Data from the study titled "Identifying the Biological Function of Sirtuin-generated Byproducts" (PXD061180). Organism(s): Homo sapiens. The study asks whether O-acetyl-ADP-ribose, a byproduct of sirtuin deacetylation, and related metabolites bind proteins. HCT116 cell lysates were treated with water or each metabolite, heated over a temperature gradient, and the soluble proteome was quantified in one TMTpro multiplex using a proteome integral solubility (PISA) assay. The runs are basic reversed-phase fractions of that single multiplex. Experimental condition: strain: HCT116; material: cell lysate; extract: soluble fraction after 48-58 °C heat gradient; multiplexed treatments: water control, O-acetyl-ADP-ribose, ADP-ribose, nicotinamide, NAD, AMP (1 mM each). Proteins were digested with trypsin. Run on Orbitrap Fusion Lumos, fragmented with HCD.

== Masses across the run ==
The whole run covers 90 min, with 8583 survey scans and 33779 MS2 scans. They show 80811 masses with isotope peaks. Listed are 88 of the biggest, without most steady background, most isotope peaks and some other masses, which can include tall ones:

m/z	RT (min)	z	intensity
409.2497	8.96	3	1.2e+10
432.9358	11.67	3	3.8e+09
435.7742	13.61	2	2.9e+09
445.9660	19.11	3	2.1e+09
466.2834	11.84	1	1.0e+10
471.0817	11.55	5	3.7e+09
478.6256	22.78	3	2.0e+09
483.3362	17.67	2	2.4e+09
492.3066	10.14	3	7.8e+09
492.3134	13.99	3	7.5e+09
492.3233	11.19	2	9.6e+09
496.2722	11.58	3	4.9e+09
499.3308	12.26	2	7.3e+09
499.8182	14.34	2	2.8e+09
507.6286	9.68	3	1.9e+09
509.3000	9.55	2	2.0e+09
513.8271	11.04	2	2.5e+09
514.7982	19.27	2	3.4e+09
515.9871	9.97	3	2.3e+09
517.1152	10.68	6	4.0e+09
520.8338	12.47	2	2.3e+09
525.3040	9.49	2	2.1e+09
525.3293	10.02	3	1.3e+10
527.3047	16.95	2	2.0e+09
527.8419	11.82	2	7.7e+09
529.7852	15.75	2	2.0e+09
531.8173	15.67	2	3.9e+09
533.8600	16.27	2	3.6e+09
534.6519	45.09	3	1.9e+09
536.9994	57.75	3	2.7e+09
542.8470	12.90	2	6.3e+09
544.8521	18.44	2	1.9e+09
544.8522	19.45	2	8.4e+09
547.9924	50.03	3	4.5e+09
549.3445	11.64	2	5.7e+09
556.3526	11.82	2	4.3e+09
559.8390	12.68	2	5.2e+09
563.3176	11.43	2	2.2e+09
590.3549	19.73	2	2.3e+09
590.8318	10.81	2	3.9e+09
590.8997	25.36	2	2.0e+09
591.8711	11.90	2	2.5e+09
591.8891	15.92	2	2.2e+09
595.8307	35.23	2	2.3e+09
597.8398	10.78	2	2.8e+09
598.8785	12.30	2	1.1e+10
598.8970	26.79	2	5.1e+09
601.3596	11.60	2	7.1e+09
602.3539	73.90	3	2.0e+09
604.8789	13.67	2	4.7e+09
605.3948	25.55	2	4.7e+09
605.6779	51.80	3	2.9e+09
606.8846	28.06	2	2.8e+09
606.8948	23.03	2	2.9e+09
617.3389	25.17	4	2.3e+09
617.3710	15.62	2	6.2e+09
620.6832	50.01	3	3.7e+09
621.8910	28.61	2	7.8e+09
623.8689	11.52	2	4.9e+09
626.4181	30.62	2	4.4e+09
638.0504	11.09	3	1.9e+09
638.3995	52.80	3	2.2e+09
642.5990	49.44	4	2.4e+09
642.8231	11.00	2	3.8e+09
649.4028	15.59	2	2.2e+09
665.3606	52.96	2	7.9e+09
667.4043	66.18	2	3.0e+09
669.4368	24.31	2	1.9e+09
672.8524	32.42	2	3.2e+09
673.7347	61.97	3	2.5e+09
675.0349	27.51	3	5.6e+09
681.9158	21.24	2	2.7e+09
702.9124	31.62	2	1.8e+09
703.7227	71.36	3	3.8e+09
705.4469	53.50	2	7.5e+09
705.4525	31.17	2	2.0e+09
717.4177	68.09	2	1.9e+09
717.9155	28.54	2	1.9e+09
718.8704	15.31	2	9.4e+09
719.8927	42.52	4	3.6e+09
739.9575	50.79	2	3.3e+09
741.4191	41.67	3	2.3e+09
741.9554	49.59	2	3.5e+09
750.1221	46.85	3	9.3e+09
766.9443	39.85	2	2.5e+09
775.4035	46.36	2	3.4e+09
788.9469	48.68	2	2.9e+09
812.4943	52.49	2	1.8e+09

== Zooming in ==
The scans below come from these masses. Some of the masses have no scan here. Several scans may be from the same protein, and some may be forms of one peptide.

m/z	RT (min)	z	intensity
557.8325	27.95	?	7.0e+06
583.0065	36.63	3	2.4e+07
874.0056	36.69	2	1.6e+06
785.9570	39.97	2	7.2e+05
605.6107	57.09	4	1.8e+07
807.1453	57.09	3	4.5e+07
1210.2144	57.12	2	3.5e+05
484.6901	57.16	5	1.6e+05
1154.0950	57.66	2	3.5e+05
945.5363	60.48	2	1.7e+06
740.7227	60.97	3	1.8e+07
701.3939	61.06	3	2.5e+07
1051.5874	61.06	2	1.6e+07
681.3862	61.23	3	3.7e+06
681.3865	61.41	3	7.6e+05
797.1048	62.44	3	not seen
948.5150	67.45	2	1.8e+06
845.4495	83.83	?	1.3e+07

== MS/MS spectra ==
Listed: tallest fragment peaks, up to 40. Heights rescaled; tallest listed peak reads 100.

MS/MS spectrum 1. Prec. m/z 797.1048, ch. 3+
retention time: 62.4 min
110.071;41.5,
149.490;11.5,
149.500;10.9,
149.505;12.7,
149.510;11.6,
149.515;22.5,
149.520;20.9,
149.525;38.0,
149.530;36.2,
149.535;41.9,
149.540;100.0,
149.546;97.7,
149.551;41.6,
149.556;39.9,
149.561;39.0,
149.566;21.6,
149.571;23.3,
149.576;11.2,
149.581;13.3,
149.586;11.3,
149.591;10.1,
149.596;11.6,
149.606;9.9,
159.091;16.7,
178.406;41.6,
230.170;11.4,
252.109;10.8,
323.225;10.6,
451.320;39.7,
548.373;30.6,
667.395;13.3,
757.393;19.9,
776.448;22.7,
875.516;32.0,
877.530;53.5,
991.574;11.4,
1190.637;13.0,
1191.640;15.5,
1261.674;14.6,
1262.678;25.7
Interpretation: (tmtpro)-LETQVWEAHNPLTDK(tmtpro)
Probability correct: 99%
Other possibilities: -
Source protein: Metastasis-associated protein MTA1 (MTA1, Q13330)
Annotation: imm(H) (110.07); imm(W) (159.09); y1 (451.32); y3 (667.40); b4 (776.45); b5 (875.52); y5 (877.53); y6 (991.57); b7 (1190.64); b7 13C (1191.64); b8 (1261.67)

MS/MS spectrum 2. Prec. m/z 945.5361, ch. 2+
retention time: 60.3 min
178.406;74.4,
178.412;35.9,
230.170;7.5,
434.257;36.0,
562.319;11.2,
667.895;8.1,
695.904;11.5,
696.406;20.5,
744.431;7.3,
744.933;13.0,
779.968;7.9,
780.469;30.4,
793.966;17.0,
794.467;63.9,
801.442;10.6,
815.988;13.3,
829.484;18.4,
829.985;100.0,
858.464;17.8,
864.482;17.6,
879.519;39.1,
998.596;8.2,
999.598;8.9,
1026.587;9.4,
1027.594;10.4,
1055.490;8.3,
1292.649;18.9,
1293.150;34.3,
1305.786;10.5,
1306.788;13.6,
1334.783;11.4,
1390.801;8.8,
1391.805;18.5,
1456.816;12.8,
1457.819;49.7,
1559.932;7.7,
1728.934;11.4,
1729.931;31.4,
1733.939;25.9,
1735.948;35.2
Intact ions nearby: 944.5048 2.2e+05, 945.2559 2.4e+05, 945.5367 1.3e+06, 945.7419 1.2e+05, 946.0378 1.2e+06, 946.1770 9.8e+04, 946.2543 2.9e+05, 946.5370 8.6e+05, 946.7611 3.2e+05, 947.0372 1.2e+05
Interpretation: (tmtpro)-EPERPLPPLGPVAVD
Probability correct: 99%
Other possibilities: -
Source protein: UPF0235 protein C15orf40 (C15orf40, Q8WUR7)
Annotation: b1 (434.26); b7++ (562.32); b10++ (695.90); b11++ (744.43); b11++ 13C (744.93); b12++ (793.97); b13++ (829.48); y9 (864.48); a6 (998.60); a6 13C (999.60); b6 (1026.59); b6 13C (1027.59); b10 (1390.80); y14 (1456.82)

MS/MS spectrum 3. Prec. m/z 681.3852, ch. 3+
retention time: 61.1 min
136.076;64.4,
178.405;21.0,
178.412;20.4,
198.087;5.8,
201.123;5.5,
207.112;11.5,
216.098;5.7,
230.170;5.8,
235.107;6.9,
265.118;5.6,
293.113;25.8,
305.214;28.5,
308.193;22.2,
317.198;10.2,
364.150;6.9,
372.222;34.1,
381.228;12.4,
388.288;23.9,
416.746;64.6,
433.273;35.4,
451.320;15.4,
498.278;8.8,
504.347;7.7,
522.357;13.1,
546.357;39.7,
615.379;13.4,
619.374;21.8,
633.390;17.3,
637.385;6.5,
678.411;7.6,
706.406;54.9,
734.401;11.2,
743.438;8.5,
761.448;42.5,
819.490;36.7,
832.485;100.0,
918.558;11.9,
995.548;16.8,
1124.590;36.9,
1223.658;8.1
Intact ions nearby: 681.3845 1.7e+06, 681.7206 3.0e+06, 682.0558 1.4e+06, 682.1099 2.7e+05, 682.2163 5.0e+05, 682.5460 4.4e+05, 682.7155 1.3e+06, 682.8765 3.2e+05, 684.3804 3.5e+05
Interpretation: (tmtpro)-QISQAYEVLSD(-h2o)AK(tmtpro)
Probability correct: 55%
Other possibilities: (tmtpro)-QISQAYEVLS(-h2o)DAK(tmtpro), probability 35%
The doubt is over which residue is modified.
Source protein: DnaJ homolog subfamily A member 1 (DNAJA1, P31689)
Annotation under the best match: imm(Y) (136.08); internal-SQ-H2O (198.09); internal-IS (201.12); internal-AY-CO (207.11); internal-SQ (216.10); internal-AY (235.11); internal-YE-CO (265.12); internal-YE (293.11); tag ion (305.21); internal-AYE (364.15); b1 (433.27); y1 (451.32); y2-H2O (504.35); y2 (522.36); b2 (546.36); b3-H2O (615.38); y3 (619.37); b3 (633.39); y4 (706.41); b4-H2O (743.44); b4 (761.45); y5 (819.49); b5 (832.49); y6 (918.56); b6 (995.55); b7 (1124.59); b8 (1223.66)

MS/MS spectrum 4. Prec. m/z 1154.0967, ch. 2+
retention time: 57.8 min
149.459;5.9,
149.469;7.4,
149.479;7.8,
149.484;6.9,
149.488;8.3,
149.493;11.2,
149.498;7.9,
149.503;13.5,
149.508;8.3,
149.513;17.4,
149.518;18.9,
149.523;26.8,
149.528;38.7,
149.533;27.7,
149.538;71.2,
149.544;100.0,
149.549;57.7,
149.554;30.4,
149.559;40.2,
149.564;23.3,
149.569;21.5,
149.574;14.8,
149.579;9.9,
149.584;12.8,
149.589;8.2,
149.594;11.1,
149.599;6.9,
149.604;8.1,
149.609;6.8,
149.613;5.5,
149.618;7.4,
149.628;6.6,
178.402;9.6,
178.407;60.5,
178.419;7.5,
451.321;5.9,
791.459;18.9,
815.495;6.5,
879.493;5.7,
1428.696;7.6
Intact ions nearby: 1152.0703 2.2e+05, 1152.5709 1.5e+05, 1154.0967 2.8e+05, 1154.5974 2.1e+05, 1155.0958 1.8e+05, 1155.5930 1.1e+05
Interpretation: (tmtpro)-SVM(ox)LQPFDYDPNEK(tmtpro)
Probability correct: 30%
Other possibilities: anything else, probability 70%
Source protein: Vesicle-associated membrane protein-associated protein A (VAPA, Q9P0L0) (or a close relative), if the peptide is right
Annotation: y1 (451.32); y4 (791.46); b5-CH4SO (815.50); b5 (879.49); y9 (1428.70)

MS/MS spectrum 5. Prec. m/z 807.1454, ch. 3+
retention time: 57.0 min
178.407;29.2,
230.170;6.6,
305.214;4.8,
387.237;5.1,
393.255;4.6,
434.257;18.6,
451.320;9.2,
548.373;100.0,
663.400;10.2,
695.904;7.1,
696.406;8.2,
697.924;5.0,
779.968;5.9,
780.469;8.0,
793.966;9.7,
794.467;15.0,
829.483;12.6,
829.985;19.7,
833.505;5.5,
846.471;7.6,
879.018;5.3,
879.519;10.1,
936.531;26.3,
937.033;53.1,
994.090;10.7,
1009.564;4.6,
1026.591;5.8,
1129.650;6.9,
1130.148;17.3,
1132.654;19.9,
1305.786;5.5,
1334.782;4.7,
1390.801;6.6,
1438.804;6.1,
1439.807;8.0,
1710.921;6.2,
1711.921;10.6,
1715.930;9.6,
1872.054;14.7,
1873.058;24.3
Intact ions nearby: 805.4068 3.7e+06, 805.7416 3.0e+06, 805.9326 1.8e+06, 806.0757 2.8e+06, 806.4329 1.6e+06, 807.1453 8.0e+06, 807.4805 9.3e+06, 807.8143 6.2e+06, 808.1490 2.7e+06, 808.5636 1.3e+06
Relative to scan 2, the neutral mass is about 529.36 Da heavier. The peaks in common include scan 2's b1, b6, b10, b10++, b12++ and b13++.
Interpretation: (tmtpro)-EPERPLPPLGPVAVDPK(tmtpro)
Probability correct: 99%
Other possibilities: -
Source protein: UPF0235 protein C15orf40 (C15orf40, Q8WUR7)
Annotation: tag ion (305.21); b1 (434.26); y1 (451.32); y2 (548.37); y3 (663.40); b10++ (695.90); b10++ 13C (696.41); b12++ (793.97); b12++ 13C (794.47); b13++ (829.48); b13++ 13C (829.99); y5 (833.51); b14++ (879.02); b14++ 13C (879.52); b15++ (936.53); b15++ 13C (937.03); b6-NH3 (1009.56); b6 (1026.59); b10 (1390.80); b15 (1872.05); b15 13C (1873.06)

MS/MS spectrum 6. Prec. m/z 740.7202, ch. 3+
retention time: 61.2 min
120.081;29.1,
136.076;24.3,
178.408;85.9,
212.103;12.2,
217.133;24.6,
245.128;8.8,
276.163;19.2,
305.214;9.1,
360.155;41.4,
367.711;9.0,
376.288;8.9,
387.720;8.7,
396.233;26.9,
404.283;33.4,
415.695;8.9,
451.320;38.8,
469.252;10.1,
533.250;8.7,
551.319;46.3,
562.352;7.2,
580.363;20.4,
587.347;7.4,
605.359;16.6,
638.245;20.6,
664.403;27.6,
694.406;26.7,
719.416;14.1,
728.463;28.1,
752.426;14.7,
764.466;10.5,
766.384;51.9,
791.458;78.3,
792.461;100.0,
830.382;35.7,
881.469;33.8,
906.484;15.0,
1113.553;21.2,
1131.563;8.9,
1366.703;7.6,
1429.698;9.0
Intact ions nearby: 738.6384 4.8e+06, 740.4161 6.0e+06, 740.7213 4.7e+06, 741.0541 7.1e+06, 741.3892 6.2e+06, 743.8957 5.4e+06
Interpretation: (tmtpro)-VM(ox)LQPFDYDPNEK(tmtpro)
Probability correct: 99%
Other possibilities: -
Source protein: Vesicle-associated membrane protein-associated protein A (VAPA, Q9P0L0) (or a close relative)
Annotation: imm(F) (120.08); imm(Y) (136.08); internal-PN (212.10); internal-PF-CO (217.13); internal-PF (245.13); tag ion (305.21); internal-PFD (360.16); a1 (376.29); y4-NH3++ (387.72); y4++ (396.23); b1 (404.28); y1 (451.32); b2 (551.32); y2-H2O (562.35); y2 (580.36); internal-PFDYD (638.25); b3 (664.40); y3 (694.41); b4-CH4SO (728.46); a4 (764.47); y4 (791.46); b4 (792.46); y5 (906.48); b9 (1429.70)

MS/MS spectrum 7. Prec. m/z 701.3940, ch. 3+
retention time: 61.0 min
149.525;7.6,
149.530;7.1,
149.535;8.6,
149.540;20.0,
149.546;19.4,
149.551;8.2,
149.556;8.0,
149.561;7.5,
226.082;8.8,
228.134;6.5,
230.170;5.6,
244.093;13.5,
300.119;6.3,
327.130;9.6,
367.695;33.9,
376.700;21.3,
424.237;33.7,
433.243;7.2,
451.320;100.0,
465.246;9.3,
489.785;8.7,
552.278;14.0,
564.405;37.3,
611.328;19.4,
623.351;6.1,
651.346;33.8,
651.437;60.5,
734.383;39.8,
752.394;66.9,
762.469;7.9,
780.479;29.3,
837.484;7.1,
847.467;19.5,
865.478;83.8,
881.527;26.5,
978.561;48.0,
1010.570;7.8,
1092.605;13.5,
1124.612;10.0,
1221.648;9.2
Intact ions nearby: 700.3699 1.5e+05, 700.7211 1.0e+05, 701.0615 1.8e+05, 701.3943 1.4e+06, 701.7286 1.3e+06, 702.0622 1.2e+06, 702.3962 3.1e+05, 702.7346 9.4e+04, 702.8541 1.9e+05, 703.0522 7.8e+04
Interpretation: (tmtpro)-C(cam)SVTLLNETESLK(tmtpro)
Probability correct: 99%
Other possibilities: -
Source protein: Metastasis-associated protein MTA1 (MTA1, Q13330)
Annotation: internal-NE-H2O (226.08); internal-LN (228.13); internal-NE (244.09); y1 (451.32); b1 (465.25); b2 (552.28); y2 (564.41); a3 (623.35); b3 (651.35); y3 (651.44); b4-H2O (734.38); b4 (752.39); y4-H2O (762.47); y4 (780.48); a5 (837.48); b5-H2O (847.47); b5 (865.48); y5 (881.53); b6 (978.56); y6 (1010.57); b7 (1092.61); y7 (1124.61); b8 (1221.65)

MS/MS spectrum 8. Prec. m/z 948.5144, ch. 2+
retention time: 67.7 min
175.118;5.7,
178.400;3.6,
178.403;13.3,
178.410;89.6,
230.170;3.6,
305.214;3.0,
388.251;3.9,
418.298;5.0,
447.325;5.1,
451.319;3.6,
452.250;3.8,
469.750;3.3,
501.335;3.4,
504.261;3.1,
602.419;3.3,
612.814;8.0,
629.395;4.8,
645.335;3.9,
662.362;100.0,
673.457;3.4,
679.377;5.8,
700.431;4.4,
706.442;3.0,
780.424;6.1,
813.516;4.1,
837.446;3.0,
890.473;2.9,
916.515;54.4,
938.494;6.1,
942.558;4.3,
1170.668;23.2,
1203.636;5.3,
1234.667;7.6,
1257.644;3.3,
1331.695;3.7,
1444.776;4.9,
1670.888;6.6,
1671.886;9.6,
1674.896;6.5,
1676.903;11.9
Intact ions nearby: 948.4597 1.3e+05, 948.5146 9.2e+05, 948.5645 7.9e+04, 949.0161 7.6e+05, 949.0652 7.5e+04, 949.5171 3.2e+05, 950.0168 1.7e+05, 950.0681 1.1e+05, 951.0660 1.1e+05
Interpretation: (tmtpro)-M(ox)IQALELDPNLYR
Probability correct: 99%
Other possibilities: -
Source protein: Myosin-14 (MYH14, Q7Z406)
Annotation: y1 (175.12); tag ion (305.21); b1 (452.25); b2-CH4SO (501.34); b3-CH4SO (629.40); y5-NH3 (645.34); y5 (662.36); b4-CH4SO (700.43); b5-CH4SO (813.52); y7 (890.47); precursor-CH4SO++ (916.52); b6-CH4SO (942.56); b8-CH4SO (1170.67); y10 (1203.64); b8 (1234.67); y12 (1444.78)

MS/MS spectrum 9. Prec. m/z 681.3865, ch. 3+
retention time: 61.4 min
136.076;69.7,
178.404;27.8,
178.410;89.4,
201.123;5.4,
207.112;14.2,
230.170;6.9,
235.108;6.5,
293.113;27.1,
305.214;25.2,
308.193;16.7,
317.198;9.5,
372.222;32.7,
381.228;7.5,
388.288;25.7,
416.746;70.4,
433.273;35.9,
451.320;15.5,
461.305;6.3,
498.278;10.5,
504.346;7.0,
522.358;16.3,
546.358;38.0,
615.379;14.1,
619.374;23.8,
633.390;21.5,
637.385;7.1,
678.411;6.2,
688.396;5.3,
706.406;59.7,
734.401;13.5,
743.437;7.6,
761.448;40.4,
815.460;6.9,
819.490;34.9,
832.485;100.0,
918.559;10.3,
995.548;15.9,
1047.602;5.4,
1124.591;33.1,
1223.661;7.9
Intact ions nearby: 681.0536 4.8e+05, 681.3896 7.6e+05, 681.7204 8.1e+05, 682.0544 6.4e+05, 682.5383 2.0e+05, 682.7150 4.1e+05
Interpretation: (tmtpro)-QISQAYEVLSD(-h2o)AK(tmtpro)
Probability correct: 50%
Other possibilities: (tmtpro)-QISQAYEVLS(-h2o)DAK(tmtpro), probability 40%
The doubt is over which residue is modified.
Source protein: DnaJ homolog subfamily A member 1 (DNAJA1, P31689)
Annotation under the best match: imm(Y) (136.08); internal-IS (201.12); internal-AY-CO (207.11); internal-AY (235.11); internal-YE (293.11); tag ion (305.21); b1 (433.27); y1 (451.32); y2-H2O (504.35); y2 (522.36); b2 (546.36); b3-H2O (615.38); y3 (619.37); b3 (633.39); y4-H2O (688.40); y4 (706.41); b4-H2O (743.44); b4 (761.45); b5-NH3 (815.46); y5 (819.49); b5 (832.49); y6 (918.56); b6 (995.55); y7 (1047.60); b7 (1124.59); b8 (1223.66)

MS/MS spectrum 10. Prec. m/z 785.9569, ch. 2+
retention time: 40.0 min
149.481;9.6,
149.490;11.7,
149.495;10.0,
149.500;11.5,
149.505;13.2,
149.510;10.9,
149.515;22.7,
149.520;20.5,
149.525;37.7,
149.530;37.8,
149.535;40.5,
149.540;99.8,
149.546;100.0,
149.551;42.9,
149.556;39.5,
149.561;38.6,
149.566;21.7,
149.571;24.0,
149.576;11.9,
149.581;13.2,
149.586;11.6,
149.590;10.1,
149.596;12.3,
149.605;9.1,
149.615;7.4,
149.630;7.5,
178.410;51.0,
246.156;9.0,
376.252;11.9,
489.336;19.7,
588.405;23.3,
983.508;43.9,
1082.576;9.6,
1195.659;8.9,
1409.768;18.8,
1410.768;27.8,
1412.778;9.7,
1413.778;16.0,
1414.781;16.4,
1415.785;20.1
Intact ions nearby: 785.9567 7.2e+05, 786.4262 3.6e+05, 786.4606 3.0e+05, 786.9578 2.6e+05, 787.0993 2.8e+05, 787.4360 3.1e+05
Interpretation: (tmtpro)-ALVPQGGPVLC(cam)R
Probability correct: 60%
Other possibilities: anything else, probability 40%
Source protein: Metastasis-associated protein MTA1 (MTA1, Q13330), if the peptide is right
Annotation: b1 (376.25); b2 (489.34); b3 (588.41); y9 (983.51); y10 (1082.58); y11 (1195.66)

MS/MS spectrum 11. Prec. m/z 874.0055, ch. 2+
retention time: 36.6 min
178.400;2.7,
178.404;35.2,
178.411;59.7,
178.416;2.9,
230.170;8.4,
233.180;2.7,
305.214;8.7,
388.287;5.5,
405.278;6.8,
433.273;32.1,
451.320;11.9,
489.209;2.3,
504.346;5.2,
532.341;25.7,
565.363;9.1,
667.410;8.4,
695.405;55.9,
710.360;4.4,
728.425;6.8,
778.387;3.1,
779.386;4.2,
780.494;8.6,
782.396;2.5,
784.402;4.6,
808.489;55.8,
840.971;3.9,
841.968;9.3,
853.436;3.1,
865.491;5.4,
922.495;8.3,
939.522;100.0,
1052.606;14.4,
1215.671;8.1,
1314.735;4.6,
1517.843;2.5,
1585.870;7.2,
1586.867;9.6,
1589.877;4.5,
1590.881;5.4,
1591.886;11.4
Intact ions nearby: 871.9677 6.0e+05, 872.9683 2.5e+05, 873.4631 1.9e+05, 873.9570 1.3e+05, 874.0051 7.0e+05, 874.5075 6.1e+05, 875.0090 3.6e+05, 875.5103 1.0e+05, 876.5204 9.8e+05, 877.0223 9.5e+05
Interpretation: (tmtpro)-QVYIPNYNK(tmtpro)
Probability correct: 99%
Other possibilities: -
Source protein: Metastasis-associated protein MTA1 (MTA1, Q13330)
Annotation: tag ion (305.21); a1 (405.28); b1 (433.27); y1 (451.32); internal-PNYN (489.21); a2 (504.35); b2 (532.34); y2 (565.36); a3 (667.41); b3 (695.41); y3 (728.43); a4 (780.49); b4 (808.49); precursor-NH3++ (865.49); y5-NH3 (922.50); y5 (939.52); y6 (1052.61); y7 (1215.67); y8 (1314.74)

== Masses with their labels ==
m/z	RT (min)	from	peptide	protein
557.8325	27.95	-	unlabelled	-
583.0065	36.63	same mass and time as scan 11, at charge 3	(tmtpro)-QVYIPNYNK(tmtpro)	MTA1
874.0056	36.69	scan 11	(tmtpro)-QVYIPNYNK(tmtpro)	MTA1
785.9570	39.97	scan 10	(tmtpro)-ALVPQGGPVLC(cam)R (uncertain)	MTA1, if the peptide is right
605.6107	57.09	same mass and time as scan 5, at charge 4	(tmtpro)-EPERPLPPLGPVAVDPK(tmtpro)	C15orf40
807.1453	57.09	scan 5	(tmtpro)-EPERPLPPLGPVAVDPK(tmtpro)	C15orf40
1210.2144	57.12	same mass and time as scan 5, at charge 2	(tmtpro)-EPERPLPPLGPVAVDPK(tmtpro)	C15orf40
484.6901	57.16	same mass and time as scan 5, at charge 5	(tmtpro)-EPERPLPPLGPVAVDPK(tmtpro)	C15orf40
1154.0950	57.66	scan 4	(tmtpro)-SVM(ox)LQPFDYDPNEK(tmtpro) (only a guess)	VAPA (or a close relative), if the peptide is right
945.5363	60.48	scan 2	(tmtpro)-EPERPLPPLGPVAVD	C15orf40
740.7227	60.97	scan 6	(tmtpro)-VM(ox)LQPFDYDPNEK(tmtpro)	VAPA (or a close relative)
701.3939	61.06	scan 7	(tmtpro)-C(cam)SVTLLNETESLK(tmtpro)	MTA1
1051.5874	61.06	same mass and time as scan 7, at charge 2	(tmtpro)-C(cam)SVTLLNETESLK(tmtpro)	MTA1
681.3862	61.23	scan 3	(tmtpro)-QISQAYEVLSD(-h2o)AK(tmtpro) (site uncertain)	DNAJA1
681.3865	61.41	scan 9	(tmtpro)-QISQAYEVLSD(-h2o)AK(tmtpro) (site uncertain)	DNAJA1
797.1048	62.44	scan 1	(tmtpro)-LETQVWEAHNPLTDK(tmtpro)	MTA1
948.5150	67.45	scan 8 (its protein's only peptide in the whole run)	(tmtpro)-M(ox)IQALELDPNLYR	MYH14 (rests on one peptide)
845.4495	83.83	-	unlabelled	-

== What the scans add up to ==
- Scans 1, 7 and 11: 3 peptides of Metastasis-associated protein MTA1 (MTA1, Q13330). These scans cover residues 126-138, 194-208 and 353-361 of its 715 residues. Scan 10 may belong here too.
- Scans 2 and 5: 2 peptides of UPF0235 protein C15orf40 (C15orf40, Q8WUR7). These scans cover residues 44-60 of its 153 residues.